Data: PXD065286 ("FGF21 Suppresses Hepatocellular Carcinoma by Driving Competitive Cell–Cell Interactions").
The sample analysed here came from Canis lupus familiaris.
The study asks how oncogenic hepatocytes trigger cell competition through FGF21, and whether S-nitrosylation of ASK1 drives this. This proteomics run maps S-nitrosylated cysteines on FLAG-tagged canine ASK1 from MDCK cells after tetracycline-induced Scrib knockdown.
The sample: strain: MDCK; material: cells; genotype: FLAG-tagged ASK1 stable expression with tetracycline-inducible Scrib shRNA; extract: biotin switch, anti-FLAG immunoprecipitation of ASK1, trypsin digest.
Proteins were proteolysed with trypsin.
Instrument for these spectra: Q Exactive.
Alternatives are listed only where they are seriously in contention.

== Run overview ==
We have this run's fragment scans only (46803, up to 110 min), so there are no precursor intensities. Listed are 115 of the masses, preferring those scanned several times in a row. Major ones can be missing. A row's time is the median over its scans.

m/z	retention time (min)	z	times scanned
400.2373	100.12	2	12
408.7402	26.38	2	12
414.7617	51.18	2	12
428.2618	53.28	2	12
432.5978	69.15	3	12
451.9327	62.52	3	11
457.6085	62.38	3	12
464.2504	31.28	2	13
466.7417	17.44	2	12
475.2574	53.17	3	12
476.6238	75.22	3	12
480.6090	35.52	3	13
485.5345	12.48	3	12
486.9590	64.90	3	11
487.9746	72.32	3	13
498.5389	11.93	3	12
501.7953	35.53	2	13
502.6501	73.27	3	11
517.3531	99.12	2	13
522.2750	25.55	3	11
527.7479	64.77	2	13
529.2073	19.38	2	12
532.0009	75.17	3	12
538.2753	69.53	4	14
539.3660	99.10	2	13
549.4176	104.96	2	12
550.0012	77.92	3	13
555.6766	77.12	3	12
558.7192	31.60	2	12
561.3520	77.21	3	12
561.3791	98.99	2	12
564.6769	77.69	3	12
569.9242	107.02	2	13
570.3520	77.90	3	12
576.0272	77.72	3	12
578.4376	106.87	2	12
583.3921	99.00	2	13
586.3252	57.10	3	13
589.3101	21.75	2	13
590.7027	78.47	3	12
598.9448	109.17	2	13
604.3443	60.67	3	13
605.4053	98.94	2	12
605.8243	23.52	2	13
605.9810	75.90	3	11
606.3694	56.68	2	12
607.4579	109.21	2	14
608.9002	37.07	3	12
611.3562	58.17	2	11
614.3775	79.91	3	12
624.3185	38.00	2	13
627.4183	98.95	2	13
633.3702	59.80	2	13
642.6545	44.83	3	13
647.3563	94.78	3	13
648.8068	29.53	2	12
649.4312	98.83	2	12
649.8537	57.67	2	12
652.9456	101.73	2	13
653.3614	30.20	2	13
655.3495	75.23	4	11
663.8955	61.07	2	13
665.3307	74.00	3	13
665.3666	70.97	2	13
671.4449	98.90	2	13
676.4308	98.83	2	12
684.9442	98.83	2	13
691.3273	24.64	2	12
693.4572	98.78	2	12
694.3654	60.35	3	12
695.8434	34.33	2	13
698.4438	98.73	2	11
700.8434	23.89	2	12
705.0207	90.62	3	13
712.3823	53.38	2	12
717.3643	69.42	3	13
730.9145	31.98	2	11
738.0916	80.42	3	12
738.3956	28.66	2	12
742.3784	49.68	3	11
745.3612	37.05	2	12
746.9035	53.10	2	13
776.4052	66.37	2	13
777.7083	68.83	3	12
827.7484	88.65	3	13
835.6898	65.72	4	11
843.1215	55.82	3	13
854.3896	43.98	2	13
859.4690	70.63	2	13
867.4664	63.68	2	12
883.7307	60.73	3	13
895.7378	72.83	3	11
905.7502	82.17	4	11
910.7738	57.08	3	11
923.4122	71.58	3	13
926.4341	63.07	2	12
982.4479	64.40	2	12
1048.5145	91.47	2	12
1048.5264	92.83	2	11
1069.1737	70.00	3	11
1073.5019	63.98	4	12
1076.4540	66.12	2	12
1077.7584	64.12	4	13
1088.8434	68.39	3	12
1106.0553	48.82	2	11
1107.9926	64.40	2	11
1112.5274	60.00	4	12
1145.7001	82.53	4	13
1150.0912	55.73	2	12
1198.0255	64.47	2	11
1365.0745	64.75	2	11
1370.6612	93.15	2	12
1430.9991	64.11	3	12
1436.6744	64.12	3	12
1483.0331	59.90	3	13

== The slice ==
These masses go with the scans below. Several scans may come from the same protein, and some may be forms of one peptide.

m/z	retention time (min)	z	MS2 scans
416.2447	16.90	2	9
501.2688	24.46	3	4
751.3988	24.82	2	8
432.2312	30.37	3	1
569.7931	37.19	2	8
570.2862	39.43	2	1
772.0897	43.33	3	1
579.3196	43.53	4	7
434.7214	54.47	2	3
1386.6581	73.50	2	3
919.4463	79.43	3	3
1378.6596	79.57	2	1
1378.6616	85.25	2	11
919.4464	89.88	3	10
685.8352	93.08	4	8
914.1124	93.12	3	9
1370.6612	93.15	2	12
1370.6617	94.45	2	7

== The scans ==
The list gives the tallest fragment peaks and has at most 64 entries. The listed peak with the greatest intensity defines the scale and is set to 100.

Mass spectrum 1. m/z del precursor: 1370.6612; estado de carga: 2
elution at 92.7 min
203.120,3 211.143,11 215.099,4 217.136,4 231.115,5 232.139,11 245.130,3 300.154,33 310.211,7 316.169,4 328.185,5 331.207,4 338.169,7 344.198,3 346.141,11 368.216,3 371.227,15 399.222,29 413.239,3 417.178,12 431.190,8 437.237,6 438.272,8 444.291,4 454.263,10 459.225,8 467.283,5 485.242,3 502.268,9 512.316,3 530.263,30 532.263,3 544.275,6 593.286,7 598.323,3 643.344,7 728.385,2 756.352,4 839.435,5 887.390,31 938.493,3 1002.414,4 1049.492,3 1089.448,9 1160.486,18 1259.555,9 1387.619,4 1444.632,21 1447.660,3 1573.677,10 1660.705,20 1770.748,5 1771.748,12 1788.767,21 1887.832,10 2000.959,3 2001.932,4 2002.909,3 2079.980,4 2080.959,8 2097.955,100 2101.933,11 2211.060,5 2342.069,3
Likeliest peptide: ALDVMIPLVQSEGQVASDMYC[+45.9877]LVGR
Match confidence: fairly confident
Also possible: none in contention
Peak assignments: 232.139: y2, 331.207: y3, 444.291: y4, 593.286: y5, 756.352: y6, 887.390: y7, 1002.414: y8, 1089.448: y9, 1160.486: y10, 1259.555: y11, 1387.619: y12, 1444.632: y13, 1573.677: y14, 1660.705: y15, 1788.767: y16, 1887.832: y17, 2097.955: y19, 1049.492: y19++, 2211.060: y20, 2342.069: y21, 300.154: b3, 399.222: b4, 530.263: b5, 643.344: b6, 1770.748: y16-H2O, 1771.748: y16-NH3, 2080.959: y19-NH3, 371.227: a4, 502.268: a5, 203.120: int VM-CO, 211.143: int IP, 217.136: int MI-CO, 231.115: int VM, 245.130: int MI, 310.211: int PLV, 328.185: int LDV, 344.198: int VMI, 346.141: int DVM, 438.272: int PLVQ, 459.225: int LDVM

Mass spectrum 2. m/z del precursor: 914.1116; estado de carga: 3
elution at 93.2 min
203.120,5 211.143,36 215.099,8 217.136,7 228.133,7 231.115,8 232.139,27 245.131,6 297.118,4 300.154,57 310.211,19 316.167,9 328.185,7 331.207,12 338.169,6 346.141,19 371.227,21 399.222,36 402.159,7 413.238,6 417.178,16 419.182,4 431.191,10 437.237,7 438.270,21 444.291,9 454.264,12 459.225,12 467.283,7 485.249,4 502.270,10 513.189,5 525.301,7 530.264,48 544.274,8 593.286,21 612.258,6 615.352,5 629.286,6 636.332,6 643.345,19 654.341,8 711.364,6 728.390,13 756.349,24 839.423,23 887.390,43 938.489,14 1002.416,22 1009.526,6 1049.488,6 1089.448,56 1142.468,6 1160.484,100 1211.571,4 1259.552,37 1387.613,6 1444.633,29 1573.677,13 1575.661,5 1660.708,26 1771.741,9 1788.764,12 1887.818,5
The same neutral mass as scan 1, in a different charge state. Shared peaks include that scan's y11, y12, y13, y14, y15, y16, y17 and y19++.
Likeliest peptide: ALDVMIPLVQSEGQVASDMYC[+45.9877]LVGR
Match confidence: fairly confident
Also possible: none in contention
Peak assignments: 232.139: y2, 331.207: y3, 444.291: y4, 593.286: y5, 756.349: y6, 887.390: y7, 1002.416: y8, 1089.448: y9, 1160.484: y10, 1259.552: y11, 1387.613: y12, 1444.633: y13, 1573.677: y14, 1660.708: y15, 1788.764: y16, 1887.818: y17, 1049.488: y19++, 300.154: b3, 399.222: b4, 530.264: b5, 643.345: b6, 1142.468: y10-H2O, 1771.741: y16-NH3, 371.227: a4, 502.270: a5, 615.352: a6, 203.120: int VM-CO, 211.143: int IP, 217.136: int MI-CO, 228.133: int VQ, 231.115: int VM, 245.131: int MI, 310.211: int PLV, 328.185: int LDV, 346.141: int DVM, 402.159: int QSEG, 438.270: int PLVQ, 459.225: int LDVM, 525.301: int PLVQS, 654.341: int PLVQSE

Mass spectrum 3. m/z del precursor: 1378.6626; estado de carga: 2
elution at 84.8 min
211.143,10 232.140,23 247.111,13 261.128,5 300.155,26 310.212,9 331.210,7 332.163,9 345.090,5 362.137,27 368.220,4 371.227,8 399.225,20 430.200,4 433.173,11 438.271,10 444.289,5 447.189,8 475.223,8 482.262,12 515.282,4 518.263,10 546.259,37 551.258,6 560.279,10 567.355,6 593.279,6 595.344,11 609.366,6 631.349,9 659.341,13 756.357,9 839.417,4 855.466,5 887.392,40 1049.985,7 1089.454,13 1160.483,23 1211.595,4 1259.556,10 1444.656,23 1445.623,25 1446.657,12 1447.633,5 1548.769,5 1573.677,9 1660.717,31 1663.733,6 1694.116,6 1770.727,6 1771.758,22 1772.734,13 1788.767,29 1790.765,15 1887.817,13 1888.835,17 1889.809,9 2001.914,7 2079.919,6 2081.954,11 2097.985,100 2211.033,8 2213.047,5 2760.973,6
Against scan 2, the neutral mass is about 16.00 Da heavier. Recurring here: scan 2's y9, y10, y11, y13, y14, y15, y16 and y17. Moved by the same mass: that scan's b5 to 546.259, b6 to 659.341.
Likeliest peptide: ALDVM[+15.9949]IPLVQSEGQVASDMYC[+45.9877]LVGR
Match confidence: fairly confident
Also possible: none in contention
Peak assignments: 232.140: y2, 331.210: y3, 444.289: y4, 593.279: y5, 756.357: y6, 887.392: y7, 1089.454: y9, 1160.483: y10, 1259.556: y11, 1444.656: y13, 1573.677: y14, 1660.717: y15, 1788.767: y16, 1887.817: y17, 2097.985: y19, 2211.033: y20, 300.155: b3, 399.225: b4, 546.259: b5, 659.341: b6, 1770.727: y16-H2O, 1771.758: y16-NH3, 482.262: b5-CH4SO, 595.344: b6-CH4SO, 371.227: a4, 518.263: a5, 631.349: a6, 211.143: int IP, 247.111: int VM[+15.9949], 261.128: int M[+15.9949]I, 310.212: int PLV, 362.137: int DVM[+15.9949], 438.271: int PLVQ, 475.223: int LDVM[+15.9949], 1888.835: y17 iso1

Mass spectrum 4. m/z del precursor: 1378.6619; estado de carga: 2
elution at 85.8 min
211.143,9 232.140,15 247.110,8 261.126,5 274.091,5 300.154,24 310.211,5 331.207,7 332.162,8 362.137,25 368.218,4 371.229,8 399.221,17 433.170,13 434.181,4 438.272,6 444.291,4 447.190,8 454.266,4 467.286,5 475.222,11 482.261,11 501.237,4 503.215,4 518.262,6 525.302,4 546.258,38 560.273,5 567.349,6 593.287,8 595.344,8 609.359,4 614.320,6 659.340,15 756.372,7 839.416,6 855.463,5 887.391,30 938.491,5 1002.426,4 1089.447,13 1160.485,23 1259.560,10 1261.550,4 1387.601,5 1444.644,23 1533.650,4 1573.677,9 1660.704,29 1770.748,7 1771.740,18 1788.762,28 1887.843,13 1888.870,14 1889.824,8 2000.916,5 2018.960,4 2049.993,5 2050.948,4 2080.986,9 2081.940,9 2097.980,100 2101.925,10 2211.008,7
The same precursor as scan 3. Shared peaks include that scan's y10, y11, y13, y14, y15, y16, y17 and y19.
Likeliest peptide: ALDVM[+15.9949]IPLVQSEGQVASDMYC[+45.9877]LVGR
Match confidence: fairly confident
Also possible: none in contention
Peak assignments: 232.140: y2, 331.207: y3, 444.291: y4, 593.287: y5, 887.391: y7, 1002.426: y8, 1089.447: y9, 1160.485: y10, 1259.560: y11, 1387.601: y12, 1444.644: y13, 1573.677: y14, 1660.704: y15, 1788.762: y16, 1887.843: y17, 2000.916: y18, 2097.980: y19, 300.154: b3, 399.221: b4, 546.258: b5, 659.340: b6, 1770.748: y16-H2O, 1771.740: y16-NH3, 482.261: b5-CH4SO, 595.344: b6-CH4SO, 371.229: a4, 518.262: a5, 211.143: int IP, 247.110: int VM[+15.9949], 261.126: int M[+15.9949]I, 310.211: int PLV, 362.137: int DVM[+15.9949], 438.272: int PLVQ, 475.222: int LDVM[+15.9949], 525.302: int PLVQS

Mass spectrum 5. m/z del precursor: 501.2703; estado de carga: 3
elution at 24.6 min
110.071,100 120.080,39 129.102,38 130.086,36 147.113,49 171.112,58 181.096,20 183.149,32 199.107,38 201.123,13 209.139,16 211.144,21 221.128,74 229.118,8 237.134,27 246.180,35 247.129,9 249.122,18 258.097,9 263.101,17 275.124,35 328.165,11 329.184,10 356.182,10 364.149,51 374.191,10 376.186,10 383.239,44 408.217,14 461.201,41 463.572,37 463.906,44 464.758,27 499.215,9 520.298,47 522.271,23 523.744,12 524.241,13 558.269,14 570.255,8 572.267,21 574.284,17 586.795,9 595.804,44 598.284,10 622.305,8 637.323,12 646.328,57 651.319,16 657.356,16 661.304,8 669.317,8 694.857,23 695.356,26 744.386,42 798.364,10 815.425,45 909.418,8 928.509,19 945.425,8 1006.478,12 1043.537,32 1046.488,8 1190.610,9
Likeliest peptide: LPTFDLASHHHVK
Match confidence: confident
Also possible: none in contention
Peak assignments: 147.113: y1, 246.180: y2, 383.239: y3, 520.298: y4, 657.356: y5, 329.184: y5++, 744.386: y6, 815.425: y7, 408.217: y7++, 928.509: y8, 464.758: y8++, 1043.537: y9, 522.271: y9++, 1190.610: y10, 595.804: y10++, 646.328: y11++, 694.857: y12++, 463.572: y12+++, 211.144: b2, 574.284: b5, 129.102: y1-H2O, 130.086: y1-NH3, 586.795: y10-H2O++, 637.323: y11-H2O++, 183.149: a2, 171.112: int PT-CO, 181.096: int PT-H2O, 199.107: int PT, 201.123: int DL-CO, 209.139: int HV-CO, 221.128: int TF-CO, 229.118: int DL, 237.134: int HV, 247.129: int HH-CO, 249.122: int TF, 263.101: int FD, 275.124: int HH, 364.149: int TFD, 374.191: int HHV, 376.186: int FDL, 461.201: int PTFD, 499.215: int SHHH, 110.071: imm H, 120.080: imm F, 463.906: y12+++ iso1, 695.356: y12++ iso1

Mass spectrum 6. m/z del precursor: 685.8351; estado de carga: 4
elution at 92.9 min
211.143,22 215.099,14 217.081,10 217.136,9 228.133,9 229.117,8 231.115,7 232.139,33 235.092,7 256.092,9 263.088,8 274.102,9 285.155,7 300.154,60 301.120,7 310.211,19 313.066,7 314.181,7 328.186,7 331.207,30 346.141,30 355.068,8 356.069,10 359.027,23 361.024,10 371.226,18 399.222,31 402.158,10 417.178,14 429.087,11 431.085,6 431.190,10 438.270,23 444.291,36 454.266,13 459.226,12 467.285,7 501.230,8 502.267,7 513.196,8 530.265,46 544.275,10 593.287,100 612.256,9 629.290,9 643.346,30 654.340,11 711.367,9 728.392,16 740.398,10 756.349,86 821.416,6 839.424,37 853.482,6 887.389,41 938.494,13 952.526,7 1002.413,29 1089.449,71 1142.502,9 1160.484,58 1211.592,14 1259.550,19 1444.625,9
The same neutral mass as scan 2, in a different charge state and at about the same time. The peaks in common include scan 2's y5, y6, y7, y8, y9, y10, y11 and y13.
Likeliest peptide: ALDVMIPLVQSEGQVASDMYC[+45.9877]LVGR
Match confidence: fairly confident
Also possible: none in contention
Peak assignments: 232.139: y2, 331.207: y3, 444.291: y4, 593.287: y5, 756.349: y6, 887.389: y7, 1002.413: y8, 1089.449: y9, 1160.484: y10, 1259.550: y11, 1444.625: y13, 300.154: b3, 399.222: b4, 530.265: b5, 643.346: b6, 740.398: b7, 853.482: b8, 314.181: y3-NH3, 371.226: a4, 502.267: a5, 211.143: int IP, 217.081: int SE, 228.133: int VQ, 229.117: int LD, 231.115: int VM, 235.092: int C[+45.9877]L-CO, 256.092: int SEG-H2O, 263.088: int C[+45.9877]L, 274.102: int SEG, 285.155: int GQV, 310.211: int PLV, 313.066: int YC[+45.9877], 328.186: int LDV, 346.141: int DVM, 402.158: int QSEG, 438.270: int PLVQ, 459.226: int LDVM, 654.340: int PLVQSE

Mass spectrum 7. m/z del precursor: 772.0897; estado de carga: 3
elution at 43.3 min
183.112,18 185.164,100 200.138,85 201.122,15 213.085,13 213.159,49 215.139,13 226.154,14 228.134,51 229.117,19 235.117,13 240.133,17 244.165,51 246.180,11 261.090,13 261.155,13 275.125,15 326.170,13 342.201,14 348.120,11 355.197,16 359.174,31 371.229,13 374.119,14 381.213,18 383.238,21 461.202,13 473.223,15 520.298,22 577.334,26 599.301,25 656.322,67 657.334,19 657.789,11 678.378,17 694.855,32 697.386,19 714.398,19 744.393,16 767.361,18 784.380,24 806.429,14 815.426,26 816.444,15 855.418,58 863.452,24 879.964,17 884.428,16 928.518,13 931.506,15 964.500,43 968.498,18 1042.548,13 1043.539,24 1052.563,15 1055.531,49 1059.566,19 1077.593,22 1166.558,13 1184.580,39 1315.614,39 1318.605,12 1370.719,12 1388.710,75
Relative to scan 5, this peptide measures about 812.46 Da heavier. Shared peaks include scan 5's y2, y3, y4, y6, y7, y8, y9 and y12++.
Likeliest peptide: LVETLEKLPTFDLASHHHVK
Match confidence: confident
Also possible: none in contention
Peak assignments: 246.180: y2, 383.238: y3, 520.298: y4, 744.393: y6, 815.426: y7, 928.518: y8, 1043.539: y9, 1388.710: y12, 694.855: y12++, 879.964: y15++, 213.159: b2, 342.201: b3, 1370.719: y12-H2O, 806.429: y14-H2O++, 1042.548: y18-H2O++, 185.164: a2, 371.229: int LEK, 461.202: int PTFD, 473.223: int ETLE
Apparently also in the isolation window: NLMESLAQGPEEPK (2+), giving 228.134: b2, 244.165: y2, 359.174: b3, 599.301: y5, 656.322: y6, 784.380: y7, 855.418: y8, 968.498: y9, 1055.531: y10, 1184.580: y11, 1315.614: y12

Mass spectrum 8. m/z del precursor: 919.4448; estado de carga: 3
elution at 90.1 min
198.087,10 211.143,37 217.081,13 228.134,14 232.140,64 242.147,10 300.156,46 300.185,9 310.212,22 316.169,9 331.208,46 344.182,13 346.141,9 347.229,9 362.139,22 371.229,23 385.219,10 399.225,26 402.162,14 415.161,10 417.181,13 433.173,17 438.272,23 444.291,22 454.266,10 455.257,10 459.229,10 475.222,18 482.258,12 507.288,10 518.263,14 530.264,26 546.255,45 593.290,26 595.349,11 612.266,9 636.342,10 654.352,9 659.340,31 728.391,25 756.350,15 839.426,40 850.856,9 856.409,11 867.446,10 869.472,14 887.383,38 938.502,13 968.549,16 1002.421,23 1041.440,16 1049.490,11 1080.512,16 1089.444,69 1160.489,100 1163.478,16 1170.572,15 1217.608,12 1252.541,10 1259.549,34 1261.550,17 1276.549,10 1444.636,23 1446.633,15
Same neutral mass as scan 3, at another charge, but 5 min later. The peaks in common include that scan's y4, y5, y6, y7, y9, y10, y11 and y13.
Likeliest peptide: ALDVM[+15.9949]IPLVQSEGQVASDMYC[+45.9877]LVGR
Match confidence: fairly confident
Also possible: none in contention
Peak assignments: 232.140: y2, 331.208: y3, 444.291: y4, 593.290: y5, 756.350: y6, 887.383: y7, 1002.421: y8, 1089.444: y9, 1160.489: y10, 1259.549: y11, 1444.636: y13, 1049.490: y19++, 300.156: b3, 399.225: b4, 546.255: b5, 659.340: b6, 869.472: b8, 968.549: b9, 482.258: b5-CH4SO, 371.229: a4, 518.263: a5, 211.143: int IP, 217.081: int SE, 228.134: int VQ, 310.212: int PLV, 362.139: int DVM[+15.9949], 402.162: int QSEG, 438.272: int PLVQ, 475.222: int LDVM[+15.9949]

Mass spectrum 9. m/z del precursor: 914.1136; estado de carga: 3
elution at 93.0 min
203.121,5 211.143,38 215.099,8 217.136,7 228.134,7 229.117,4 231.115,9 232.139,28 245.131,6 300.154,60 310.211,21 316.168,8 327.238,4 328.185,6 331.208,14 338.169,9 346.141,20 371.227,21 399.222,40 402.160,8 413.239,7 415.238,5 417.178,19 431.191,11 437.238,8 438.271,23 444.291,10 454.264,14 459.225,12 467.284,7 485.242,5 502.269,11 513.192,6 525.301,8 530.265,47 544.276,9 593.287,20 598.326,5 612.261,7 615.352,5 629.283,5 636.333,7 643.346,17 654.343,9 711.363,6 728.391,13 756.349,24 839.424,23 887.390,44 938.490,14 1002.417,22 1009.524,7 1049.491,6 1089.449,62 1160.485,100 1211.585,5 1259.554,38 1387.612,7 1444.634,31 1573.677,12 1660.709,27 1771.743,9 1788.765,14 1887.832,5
The same precursor as scan 2 and at about the same time. Shared peaks include scan 2's y11, y12, y13, y14, y15, y16, y17 and y19++.
Likeliest peptide: ALDVMIPLVQSEGQVASDMYC[+45.9877]LVGR
Match confidence: fairly confident
Also possible: none in contention
Peak assignments: 232.139: y2, 331.208: y3, 444.291: y4, 593.287: y5, 756.349: y6, 887.390: y7, 1002.417: y8, 1089.449: y9, 1160.485: y10, 1259.554: y11, 1387.612: y12, 1444.634: y13, 1573.677: y14, 1660.709: y15, 1788.765: y16, 1887.832: y17, 1049.491: y19++, 300.154: b3, 399.222: b4, 530.265: b5, 643.346: b6, 1771.743: y16-NH3, 371.227: a4, 502.269: a5, 615.352: a6, 203.121: int VM-CO, 211.143: int IP, 217.136: int MI-CO, 228.134: int VQ, 229.117: int LD, 231.115: int VM, 245.131: int MI, 310.211: int PLV, 328.185: int LDV, 346.141: int DVM, 402.160: int QSEG, 438.271: int PLVQ, 459.225: int LDVM, 525.301: int PLVQS, 654.343: int PLVQSE

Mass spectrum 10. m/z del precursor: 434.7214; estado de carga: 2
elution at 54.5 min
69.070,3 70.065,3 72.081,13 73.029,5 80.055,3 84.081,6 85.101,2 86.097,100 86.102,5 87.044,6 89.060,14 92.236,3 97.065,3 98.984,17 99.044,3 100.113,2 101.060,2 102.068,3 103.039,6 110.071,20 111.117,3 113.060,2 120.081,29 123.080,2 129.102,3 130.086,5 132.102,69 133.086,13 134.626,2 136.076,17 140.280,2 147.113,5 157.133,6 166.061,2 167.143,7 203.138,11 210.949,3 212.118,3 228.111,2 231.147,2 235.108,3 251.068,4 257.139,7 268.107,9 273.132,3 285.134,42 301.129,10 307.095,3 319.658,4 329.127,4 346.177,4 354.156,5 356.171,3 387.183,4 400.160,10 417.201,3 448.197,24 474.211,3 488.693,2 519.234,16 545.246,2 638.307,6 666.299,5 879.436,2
Likeliest peptide: FHYAFAL
Match confidence: fairly confident
Also possible: none in contention
Peak assignments: 132.102: y1, 203.138: y2, 285.134: b2, 448.197: b3, 519.234: b4, 666.299: b5, 257.139: a2, 638.307: a5, 235.108: int YA, 273.132: int HY-CO, 301.129: int HY, 86.097: imm L/I, 110.071: imm H, 120.081: imm F, 136.076: imm Y

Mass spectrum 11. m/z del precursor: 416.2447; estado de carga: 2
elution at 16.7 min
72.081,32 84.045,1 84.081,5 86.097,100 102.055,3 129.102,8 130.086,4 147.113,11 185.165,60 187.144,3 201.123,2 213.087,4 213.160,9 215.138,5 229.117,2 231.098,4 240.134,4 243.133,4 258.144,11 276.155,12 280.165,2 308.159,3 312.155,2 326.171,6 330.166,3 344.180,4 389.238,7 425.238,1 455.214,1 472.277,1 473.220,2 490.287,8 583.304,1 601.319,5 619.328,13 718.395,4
Likeliest peptide: LVETLEK
Match confidence: confident
Also possible: none in contention
Peak assignments: 147.113: y1, 276.155: y2, 389.238: y3, 490.287: y4, 619.328: y5, 718.395: y6, 213.160: b2, 129.102: y1-H2O, 130.086: y1-NH3, 258.144: y2-H2O, 472.277: y4-H2O, 601.319: y5-H2O, 425.238: b4-H2O, 185.165: a2, 187.144: int TL-CO, 201.123: int VE-CO, 213.087: int ET-H2O, 215.138: int TL, 229.117: int VE, 231.098: int ET, 243.133: int LE, 312.155: int VET-H2O, 326.171: int ETL-H2O, 330.166: int VET, 344.180: int ETL, 473.220: int ETLE, 72.081: imm V, 84.045: imm E-H2O, 84.081: imm K-NH3, 86.097: imm L/I, 102.055: imm E

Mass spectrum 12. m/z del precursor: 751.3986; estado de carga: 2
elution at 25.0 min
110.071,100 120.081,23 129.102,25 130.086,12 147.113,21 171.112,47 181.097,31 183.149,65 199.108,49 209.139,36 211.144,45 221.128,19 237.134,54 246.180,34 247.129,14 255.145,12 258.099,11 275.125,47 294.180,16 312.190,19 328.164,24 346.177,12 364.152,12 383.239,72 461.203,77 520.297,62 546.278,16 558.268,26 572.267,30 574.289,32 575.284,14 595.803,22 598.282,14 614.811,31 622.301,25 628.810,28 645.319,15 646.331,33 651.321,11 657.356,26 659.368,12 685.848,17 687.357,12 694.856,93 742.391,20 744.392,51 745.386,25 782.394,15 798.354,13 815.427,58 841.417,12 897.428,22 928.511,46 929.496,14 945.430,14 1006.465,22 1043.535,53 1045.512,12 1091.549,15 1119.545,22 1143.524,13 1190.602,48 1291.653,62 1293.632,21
The same neutral mass as scan 5, at another charge and at about the same time. The peaks in common include that scan's y6, y7, y8, y9, y10, y10++, y11++ and y12++.
Likeliest peptide: LPTFDLASHHHVK
Match confidence: confident
Also possible: none in contention
Peak assignments: 147.113: y1, 246.180: y2, 383.239: y3, 520.297: y4, 657.356: y5, 744.392: y6, 815.427: y7, 928.511: y8, 1043.535: y9, 1190.602: y10, 595.803: y10++, 1291.653: y11, 646.331: y11++, 694.856: y12++, 211.144: b2, 312.190: b3, 574.289: b5, 1119.545: b10, 628.810: b11++, 129.102: y1-H2O, 130.086: y1-NH3, 685.848: y12-H2O++, 294.180: b3-H2O, 183.149: a2, 742.391: prec-H2O++, 171.112: int PT-CO, 181.097: int PT-H2O, 199.108: int PT, 209.139: int HV-CO, 237.134: int HV, 247.129: int HH-CO, 275.125: int HH, 328.164: int PTF-H2O, 346.177: int PTF, 364.152: int TFD, 461.203: int PTFD, 645.319: int PTFDLA, 110.071: imm H, 120.081: imm F

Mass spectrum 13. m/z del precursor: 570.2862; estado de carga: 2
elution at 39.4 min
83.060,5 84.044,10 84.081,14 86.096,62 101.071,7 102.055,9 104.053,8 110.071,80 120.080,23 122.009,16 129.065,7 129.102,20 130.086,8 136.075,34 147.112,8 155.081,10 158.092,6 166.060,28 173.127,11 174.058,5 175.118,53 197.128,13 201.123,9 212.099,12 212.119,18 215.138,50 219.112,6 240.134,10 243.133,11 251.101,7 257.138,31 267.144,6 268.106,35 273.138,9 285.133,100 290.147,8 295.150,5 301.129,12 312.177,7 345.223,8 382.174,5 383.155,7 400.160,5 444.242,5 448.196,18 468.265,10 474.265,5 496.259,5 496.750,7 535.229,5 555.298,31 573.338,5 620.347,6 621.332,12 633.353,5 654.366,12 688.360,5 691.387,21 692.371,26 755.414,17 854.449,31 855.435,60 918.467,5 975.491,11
Relative to scan 10, this peptide measures about 271.13 Da heavier. Shared peaks include that scan's b2 and b3. Shifted by that mass: scan 10's y2 to 474.265 (y4 here).
Likeliest peptide: FHYAFALN[Deamidated]R
Match confidence: confident
Also possible: none in contention
Peak assignments: 175.118: y1, 290.147: y2, 474.265: y4, 621.332: y5, 692.371: y6, 855.435: y7, 496.750: y8++, 285.133: b2, 448.196: b3, 158.092: y1-NH3, 257.138: a2, 219.112: int AF, 301.129: int HY, 382.174: int YAF, 86.096: imm L/I, 110.071: imm H, 120.080: imm F, 136.075: imm Y

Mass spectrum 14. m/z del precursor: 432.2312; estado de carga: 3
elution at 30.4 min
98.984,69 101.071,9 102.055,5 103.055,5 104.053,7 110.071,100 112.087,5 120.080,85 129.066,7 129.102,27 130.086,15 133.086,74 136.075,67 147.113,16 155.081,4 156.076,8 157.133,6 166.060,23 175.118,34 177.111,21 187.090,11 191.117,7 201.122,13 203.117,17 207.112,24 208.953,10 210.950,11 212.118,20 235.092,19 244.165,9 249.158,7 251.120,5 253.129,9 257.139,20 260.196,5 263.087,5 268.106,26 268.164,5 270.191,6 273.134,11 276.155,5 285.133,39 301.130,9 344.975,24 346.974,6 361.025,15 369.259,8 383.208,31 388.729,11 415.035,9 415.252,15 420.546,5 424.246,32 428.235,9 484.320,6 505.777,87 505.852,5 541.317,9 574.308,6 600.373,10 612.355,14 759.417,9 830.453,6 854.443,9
Compared with scan 13, the neutral mass is about 155.11 Da heavier. Shared peaks include scan 13's b2 and y1. Shifted by that mass, divided by the ion's charge: scan 13's y8++ to 574.308 (y9++ here).
Likeliest peptide: FHYAFALNRR
Match confidence: confident
Also possible: none in contention
Peak assignments: 175.118: y1, 388.729: y6++, 424.246: y7++, 505.777: y8++, 574.308: y9++, 383.208: y9+++, 285.133: b2, 428.235: y3-NH3, 541.317: y4-NH3, 612.355: y5-NH3, 759.417: y6-NH3, 830.453: y7-NH3, 257.139: a2, 273.134: int HY-CO, 301.130: int HY, 110.071: imm H, 112.087: imm R-NH3, 120.080: imm F, 136.075: imm Y

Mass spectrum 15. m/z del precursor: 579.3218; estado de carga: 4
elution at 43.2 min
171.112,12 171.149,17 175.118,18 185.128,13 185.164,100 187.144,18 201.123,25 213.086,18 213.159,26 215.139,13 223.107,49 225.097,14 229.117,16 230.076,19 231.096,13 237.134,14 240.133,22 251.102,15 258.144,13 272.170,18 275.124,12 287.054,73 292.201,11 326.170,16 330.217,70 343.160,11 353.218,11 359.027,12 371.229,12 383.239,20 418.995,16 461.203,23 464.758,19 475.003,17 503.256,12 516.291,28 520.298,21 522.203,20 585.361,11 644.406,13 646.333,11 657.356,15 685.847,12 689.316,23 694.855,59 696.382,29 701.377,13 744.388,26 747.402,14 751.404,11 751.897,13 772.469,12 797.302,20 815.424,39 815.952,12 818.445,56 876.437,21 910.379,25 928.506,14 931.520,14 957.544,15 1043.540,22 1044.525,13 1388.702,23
The same neutral mass as scan 7, in a different charge state and at about the same time. The peaks in common include that scan's y3, y4, y6, y7, y8, y9, y12 and y12++.
Likeliest peptide: LVETLEKLPTFDLASHHHVK
Match confidence: confident
Also possible: none in contention
Peak assignments: 383.239: y3, 520.298: y4, 657.356: y5, 744.388: y6, 815.424: y7, 928.506: y8, 464.758: y8++, 1043.540: y9, 646.333: y11++, 1388.702: y12, 694.855: y12++, 751.404: y13++, 213.159: b2, 685.847: y12-H2O++, 185.164: a2, 353.218: int LEK-H2O, 371.229: int LEK, 461.203: int PTFD

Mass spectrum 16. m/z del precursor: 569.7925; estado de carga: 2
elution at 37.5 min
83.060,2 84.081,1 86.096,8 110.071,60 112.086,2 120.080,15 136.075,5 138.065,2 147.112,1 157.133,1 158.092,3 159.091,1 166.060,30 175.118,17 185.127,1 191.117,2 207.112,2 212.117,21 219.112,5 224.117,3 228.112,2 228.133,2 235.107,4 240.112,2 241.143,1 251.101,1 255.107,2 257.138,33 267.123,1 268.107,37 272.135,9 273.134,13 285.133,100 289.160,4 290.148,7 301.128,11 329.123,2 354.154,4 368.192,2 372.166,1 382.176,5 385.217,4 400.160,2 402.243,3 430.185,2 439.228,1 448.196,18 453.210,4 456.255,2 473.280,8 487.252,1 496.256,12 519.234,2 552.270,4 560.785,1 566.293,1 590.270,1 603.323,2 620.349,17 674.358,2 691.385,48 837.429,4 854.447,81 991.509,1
Against scan 13, this peptide measures about 0.99 Da lighter. The peaks in common include that scan's b2, b3 and y1. Moved by the same mass: scan 13's y2 to 289.160, y4 to 473.280, y5 to 620.349, y6 to 691.385, y7 to 854.447.
Likeliest peptide: FHYAFALNR
Match confidence: confident
Also possible: none in contention
Peak assignments: 175.118: y1, 289.160: y2, 402.243: y3, 473.280: y4, 620.349: y5, 691.385: y6, 854.447: y7, 991.509: y8, 496.256: y8++, 285.133: b2, 448.196: b3, 519.234: b4, 158.092: y1-NH3, 272.135: y2-NH3, 385.217: y3-NH3, 456.255: y4-NH3, 603.323: y5-NH3, 674.358: y6-NH3, 837.429: y7-NH3, 267.123: b2-H2O, 430.185: b3-H2O, 257.138: a2, 560.785: prec-H2O++, 157.133: int AL-CO, 185.127: int AL, 191.117: int AF-CO, 207.112: int YA-CO, 219.112: int AF, 228.133: int LN, 235.107: int YA, 273.134: int HY-CO, 290.148: int AFA, 301.128: int HY, 372.166: int HYA, 382.176: int YAF, 453.210: int YAFA, 86.096: imm L/I, 110.071: imm H, 112.086: imm R-NH3, 120.080: imm F, 136.075: imm Y

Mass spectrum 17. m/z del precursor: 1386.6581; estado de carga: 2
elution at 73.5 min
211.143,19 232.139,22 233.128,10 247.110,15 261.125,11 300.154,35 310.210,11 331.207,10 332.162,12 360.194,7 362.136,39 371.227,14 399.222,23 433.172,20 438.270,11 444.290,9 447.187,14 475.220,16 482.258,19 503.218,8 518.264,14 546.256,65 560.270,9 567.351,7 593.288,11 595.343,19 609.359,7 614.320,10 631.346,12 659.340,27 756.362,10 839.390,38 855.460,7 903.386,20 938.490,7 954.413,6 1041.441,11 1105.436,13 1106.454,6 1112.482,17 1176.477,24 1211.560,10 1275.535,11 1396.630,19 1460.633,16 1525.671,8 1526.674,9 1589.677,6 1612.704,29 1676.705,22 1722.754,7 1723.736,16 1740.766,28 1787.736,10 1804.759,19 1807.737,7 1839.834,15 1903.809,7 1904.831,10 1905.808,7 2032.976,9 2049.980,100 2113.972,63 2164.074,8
Compared with scan 8, this peptide measures about 15.99 Da heavier. The peaks in common include scan 8's b3, b4, b5, b6, y2, y3, y4 and y5. Moved by the same mass: that scan's y7 to 903.386, y9 to 1105.436, y10 to 1176.477, y11 to 1275.535, y13 to 1460.633.
Likeliest peptide: ALDVM[+15.9949]IPLVQSEGQVASDM[+15.9949]YC[+45.9877]LVGR
Match confidence: fairly confident
Also possible: none in contention
Peak assignments: 232.139: y2, 331.207: y3, 444.290: y4, 593.288: y5, 903.386: y7, 1105.436: y9, 1176.477: y10, 1275.535: y11, 1460.633: y13, 1589.677: y14, 1676.705: y15, 1804.759: y16, 1903.809: y17, 2113.972: y19, 300.154: b3, 399.222: b4, 546.256: b5, 659.340: b6, 839.390: y7-CH4SO, 954.413: y8-CH4SO, 1041.441: y9-CH4SO, 1112.482: y10-CH4SO, 1396.630: y13-CH4SO, 1525.671: y14-CH4SO, 1612.704: y15-CH4SO, 1740.766: y16-CH4SO, 1787.736: y16-NH3, 1839.834: y17-CH4SO, 482.258: b5-CH4SO, 595.343: b6-CH4SO, 371.227: a4, 518.264: a5, 631.346: a6, 310.210: int PLV, 360.194: int VM[+15.9949]I, 362.136: int DVM[+15.9949], 438.270: int PLVQ, 475.220: int LDVM[+15.9949], 1526.674: y14-CH4SO iso1

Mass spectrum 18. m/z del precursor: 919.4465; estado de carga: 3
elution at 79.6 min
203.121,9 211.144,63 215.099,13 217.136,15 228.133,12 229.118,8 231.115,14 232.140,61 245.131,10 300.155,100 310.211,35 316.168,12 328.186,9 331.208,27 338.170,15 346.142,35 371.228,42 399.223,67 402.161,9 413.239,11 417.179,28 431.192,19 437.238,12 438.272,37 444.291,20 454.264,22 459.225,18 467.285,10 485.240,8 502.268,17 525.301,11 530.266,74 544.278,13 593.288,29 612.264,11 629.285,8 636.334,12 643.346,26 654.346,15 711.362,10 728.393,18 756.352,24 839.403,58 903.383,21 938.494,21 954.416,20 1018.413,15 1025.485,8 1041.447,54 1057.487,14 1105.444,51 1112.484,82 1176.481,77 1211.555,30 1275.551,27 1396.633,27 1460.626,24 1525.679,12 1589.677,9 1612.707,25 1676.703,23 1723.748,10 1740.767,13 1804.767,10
The same precursor as scan 8, but 10 min earlier. A modification may sit on another residue here, which would move the fragments between the two sites. The peaks in common include that scan's b3, b4, y2, y3, y4, y5 and y6.
Likeliest peptide: ALDVMIPLVQSEGQVASDM[+15.9949]YC[+45.9877]LVGR
Match confidence: fairly confident
Also possible: none in contention
Peak assignments: 232.140: y2, 331.208: y3, 444.291: y4, 593.288: y5, 756.352: y6, 903.383: y7, 1018.413: y8, 1105.444: y9, 1176.481: y10, 1275.551: y11, 1460.626: y13, 1589.677: y14, 1676.703: y15, 1804.767: y16, 1057.487: y19++, 300.155: b3, 399.223: b4, 530.266: b5, 643.346: b6, 954.416: y8-CH4SO, 1041.447: y9-CH4SO, 1112.484: y10-CH4SO, 1211.555: y11-CH4SO, 1396.633: y13-CH4SO, 1525.679: y14-CH4SO, 1612.707: y15-CH4SO, 1740.767: y16-CH4SO, 1025.485: y19-CH4SO++, 371.228: a4, 502.268: a5, 203.121: int VM-CO, 211.144: int IP, 217.136: int MI-CO, 228.133: int VQ, 229.118: int LD, 231.115: int VM, 245.131: int MI, 310.211: int PLV, 328.186: int LDV, 346.142: int DVM, 402.161: int QSEG, 438.272: int PLVQ, 459.225: int LDVM, 525.301: int PLVQS, 654.346: int PLVQSE

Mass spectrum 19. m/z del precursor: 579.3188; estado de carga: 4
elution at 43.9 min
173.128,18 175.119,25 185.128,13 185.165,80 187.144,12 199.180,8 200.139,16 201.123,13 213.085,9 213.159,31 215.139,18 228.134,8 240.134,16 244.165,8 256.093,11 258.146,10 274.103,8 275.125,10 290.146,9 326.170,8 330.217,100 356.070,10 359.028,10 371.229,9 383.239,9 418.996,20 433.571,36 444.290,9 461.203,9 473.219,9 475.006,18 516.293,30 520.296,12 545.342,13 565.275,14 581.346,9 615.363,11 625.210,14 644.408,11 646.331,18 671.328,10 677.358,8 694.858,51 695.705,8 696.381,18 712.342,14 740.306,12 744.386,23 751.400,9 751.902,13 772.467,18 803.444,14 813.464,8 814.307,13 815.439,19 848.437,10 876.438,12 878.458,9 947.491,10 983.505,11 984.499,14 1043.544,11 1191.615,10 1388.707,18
The same neutral mass as scan 7, at another charge. Shared peaks include scan 7's b2, y3, y4, y6, y7, y9, y12 and y12++.
Likeliest peptide: LVETLEKLPTFDLASHHHVK
Match confidence: fairly confident
Also possible: none in contention
Peak assignments: 383.239: y3, 520.296: y4, 744.386: y6, 815.439: y7, 1043.544: y9, 646.331: y11++, 1388.707: y12, 694.858: y12++, 751.400: y13++, 213.159: b2, 813.464: b7, 185.165: a2, 371.229: int LEK, 461.203: int PTFD, 751.902: y13++ iso1

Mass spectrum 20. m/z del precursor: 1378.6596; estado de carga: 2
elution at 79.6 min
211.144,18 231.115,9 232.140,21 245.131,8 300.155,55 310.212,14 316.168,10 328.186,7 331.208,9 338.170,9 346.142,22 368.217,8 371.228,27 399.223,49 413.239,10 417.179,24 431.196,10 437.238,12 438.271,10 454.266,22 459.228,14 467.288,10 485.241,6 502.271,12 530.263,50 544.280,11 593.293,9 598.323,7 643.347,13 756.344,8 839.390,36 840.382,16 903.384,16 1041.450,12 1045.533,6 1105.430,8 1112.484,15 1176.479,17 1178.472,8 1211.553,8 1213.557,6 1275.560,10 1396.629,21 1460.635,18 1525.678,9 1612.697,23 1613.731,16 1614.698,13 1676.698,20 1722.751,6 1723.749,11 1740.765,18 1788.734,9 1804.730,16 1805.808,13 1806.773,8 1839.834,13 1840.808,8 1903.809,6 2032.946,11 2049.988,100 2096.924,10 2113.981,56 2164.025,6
Same precursor as scan 4, but 6 min earlier. A modification may sit on another residue here, which would move the fragments between the two sites. Shared peaks include that scan's b3, b4, y2, y3 and y5.
Likeliest peptide: ALDVMIPLVQSEGQVASDM[+15.9949]YC[+45.9877]LVGR
Match confidence: fairly confident
Also possible: none in contention
Peak assignments: 232.140: y2, 331.208: y3, 593.293: y5, 756.344: y6, 903.384: y7, 1105.430: y9, 1176.479: y10, 1275.560: y11, 1460.635: y13, 1676.698: y15, 1903.809: y17, 2113.981: y19, 300.155: b3, 399.223: b4, 530.263: b5, 643.347: b6, 2164.025: b20, 839.390: y7-CH4SO, 1041.450: y9-CH4SO, 1112.484: y10-CH4SO, 1211.553: y11-CH4SO, 1396.629: y13-CH4SO, 1525.678: y14-CH4SO, 1612.697: y15-CH4SO, 1740.765: y16-CH4SO, 1839.834: y17-CH4SO, 2096.924: y19-NH3, 371.228: a4, 502.271: a5, 310.212: int PLV, 328.186: int LDV, 346.142: int DVM, 438.271: int PLVQ, 459.228: int LDVM

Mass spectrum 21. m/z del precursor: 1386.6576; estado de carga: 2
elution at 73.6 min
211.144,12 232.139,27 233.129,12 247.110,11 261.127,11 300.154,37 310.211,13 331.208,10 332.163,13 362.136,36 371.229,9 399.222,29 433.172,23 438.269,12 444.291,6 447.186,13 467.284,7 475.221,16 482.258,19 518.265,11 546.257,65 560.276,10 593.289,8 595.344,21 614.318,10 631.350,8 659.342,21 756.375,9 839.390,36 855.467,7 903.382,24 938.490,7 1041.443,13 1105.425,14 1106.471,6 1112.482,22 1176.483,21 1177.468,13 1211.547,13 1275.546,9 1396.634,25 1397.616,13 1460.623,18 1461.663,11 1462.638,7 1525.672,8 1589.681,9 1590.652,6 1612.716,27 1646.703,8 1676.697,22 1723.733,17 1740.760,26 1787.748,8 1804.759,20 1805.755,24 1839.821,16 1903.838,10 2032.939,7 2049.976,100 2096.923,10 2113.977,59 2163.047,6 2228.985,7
Same precursor as scan 17 and at about the same time. Recurring here: scan 17's y10, y11, y13, y14, y15, y16, y17 and y19.
Likeliest peptide: ALDVM[+15.9949]IPLVQSEGQVASDM[+15.9949]YC[+45.9877]LVGR
Match confidence: fairly confident
Also possible: none in contention
Peak assignments: 232.139: y2, 331.208: y3, 444.291: y4, 593.289: y5, 903.382: y7, 1176.483: y10, 1275.546: y11, 1460.623: y13, 1589.681: y14, 1676.697: y15, 1804.759: y16, 1903.838: y17, 2113.977: y19, 300.154: b3, 399.222: b4, 546.257: b5, 659.342: b6, 839.390: y7-CH4SO, 1041.443: y9-CH4SO, 1112.482: y10-CH4SO, 1211.547: y11-CH4SO, 1396.634: y13-CH4SO, 1525.672: y14-CH4SO, 1740.760: y16-CH4SO, 1787.748: y16-NH3, 1839.821: y17-CH4SO, 2049.976: y19-CH4SO, 2096.923: y19-NH3, 2163.047: y20-CH4SO, 482.258: b5-CH4SO, 595.344: b6-CH4SO, 371.229: a4, 518.265: a5, 631.350: a6, 310.211: int PLV, 362.136: int DVM[+15.9949], 438.269: int PLVQ, 475.221: int LDVM[+15.9949], 1805.755: y16 iso1

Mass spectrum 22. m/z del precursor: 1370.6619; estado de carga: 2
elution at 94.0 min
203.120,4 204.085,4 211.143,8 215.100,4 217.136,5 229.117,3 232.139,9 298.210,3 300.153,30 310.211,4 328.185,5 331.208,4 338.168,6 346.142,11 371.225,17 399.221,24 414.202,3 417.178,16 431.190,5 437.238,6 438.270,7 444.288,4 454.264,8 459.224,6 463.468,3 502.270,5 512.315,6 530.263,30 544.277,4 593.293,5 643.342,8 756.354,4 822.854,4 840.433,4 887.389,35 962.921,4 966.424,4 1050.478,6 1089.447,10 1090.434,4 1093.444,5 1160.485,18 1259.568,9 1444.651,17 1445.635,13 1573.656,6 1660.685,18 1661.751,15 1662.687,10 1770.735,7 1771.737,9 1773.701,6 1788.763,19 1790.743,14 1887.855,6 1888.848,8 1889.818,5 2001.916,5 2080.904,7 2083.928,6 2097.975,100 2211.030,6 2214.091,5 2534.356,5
Same precursor as scan 1. Shared peaks include that scan's y11, y13, y14, y15, y16, y17, y19 and y20.
Likeliest peptide: ALDVMIPLVQSEGQVASDMYC[+45.9877]LVGR
Match confidence: fairly confident
Also possible: none in contention
Peak assignments: 232.139: y2, 331.208: y3, 444.288: y4, 593.293: y5, 756.354: y6, 887.389: y7, 1089.447: y9, 1160.485: y10, 1259.568: y11, 1444.651: y13, 1573.656: y14, 1660.685: y15, 1788.763: y16, 1887.855: y17, 2097.975: y19, 2211.030: y20, 300.153: b3, 399.221: b4, 530.263: b5, 643.342: b6, 1770.735: y16-H2O, 1771.737: y16-NH3, 371.225: a4, 502.270: a5, 211.143: int IP, 215.100: int DV, 229.117: int LD, 310.211: int PLV, 328.185: int LDV, 346.142: int DVM, 438.270: int PLVQ, 459.224: int LDVM, 1888.848: y17 iso1

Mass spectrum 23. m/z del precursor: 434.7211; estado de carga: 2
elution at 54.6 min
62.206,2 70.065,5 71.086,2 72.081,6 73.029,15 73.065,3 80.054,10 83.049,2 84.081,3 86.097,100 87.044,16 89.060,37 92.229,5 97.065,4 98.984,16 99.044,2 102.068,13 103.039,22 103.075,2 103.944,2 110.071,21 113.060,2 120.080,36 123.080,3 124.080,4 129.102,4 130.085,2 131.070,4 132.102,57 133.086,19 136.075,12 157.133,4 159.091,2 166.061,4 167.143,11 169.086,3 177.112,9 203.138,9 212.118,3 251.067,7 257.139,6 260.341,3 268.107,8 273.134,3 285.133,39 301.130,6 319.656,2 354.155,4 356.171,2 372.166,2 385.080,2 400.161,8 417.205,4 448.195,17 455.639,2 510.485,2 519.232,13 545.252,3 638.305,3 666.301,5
The same precursor as scan 10 and at about the same time. Recurring here: scan 10's b2, b3, b4, b5, y1 and y2.
Likeliest peptide: FHYAFAL
Match confidence: fairly confident
Also possible: none in contention
Peak assignments: 132.102: y1, 203.138: y2, 285.133: b2, 448.195: b3, 519.232: b4, 666.301: b5, 257.139: a2, 638.305: a5, 273.134: int HY-CO, 301.130: int HY, 372.166: int HYA, 86.097: imm L/I, 110.071: imm H, 120.080: imm F, 136.075: imm Y

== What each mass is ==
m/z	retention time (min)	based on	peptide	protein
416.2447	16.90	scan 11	LVETLEK	MAP3K5
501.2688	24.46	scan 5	LPTFDLASHHHVK	MAP3K5
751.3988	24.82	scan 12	LPTFDLASHHHVK	MAP3K5
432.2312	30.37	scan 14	FHYAFALNRR	MAP3K5
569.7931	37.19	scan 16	FHYAFALNR	MAP3K5
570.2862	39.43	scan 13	FHYAFALN[Deamidated]R	MAP3K5
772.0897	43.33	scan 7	LVETLEKLPTFDLASHHHVK	MAP3K5
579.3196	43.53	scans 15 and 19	LVETLEKLPTFDLASHHHVK	MAP3K5
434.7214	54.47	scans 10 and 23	FHYAFAL	MAP3K5
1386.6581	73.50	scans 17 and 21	ALDVM[+15.9949]IPLVQSEGQVASDM[+15.9949]YC[+45.9877]LVGR	MAP3K5
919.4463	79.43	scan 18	ALDVMIPLVQSEGQVASDM[+15.9949]YC[+45.9877]LVGR	MAP3K5
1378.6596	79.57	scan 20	ALDVMIPLVQSEGQVASDM[+15.9949]YC[+45.9877]LVGR	MAP3K5
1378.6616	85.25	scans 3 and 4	ALDVM[+15.9949]IPLVQSEGQVASDMYC[+45.9877]LVGR	MAP3K5
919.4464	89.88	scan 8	ALDVM[+15.9949]IPLVQSEGQVASDMYC[+45.9877]LVGR	MAP3K5
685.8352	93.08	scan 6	ALDVMIPLVQSEGQVASDMYC[+45.9877]LVGR	MAP3K5
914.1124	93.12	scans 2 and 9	ALDVMIPLVQSEGQVASDMYC[+45.9877]LVGR	MAP3K5
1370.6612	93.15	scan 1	ALDVMIPLVQSEGQVASDMYC[+45.9877]LVGR	MAP3K5
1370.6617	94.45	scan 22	ALDVMIPLVQSEGQVASDMYC[+45.9877]LVGR	MAP3K5

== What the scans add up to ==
- Scans 1, 2, 3, 4, 5, 6, 7, 8, 9, 10, 11, 12, 13, 14, 15, 16, 17, 18, 19, 20, 21, 22 and 23: 7 peptides of mitogen-activated protein kinase kinase kinase (MAP3K5, A0A8C0RVK6). These scans cover residues 325-354 and 363-387 of its 1366 residues.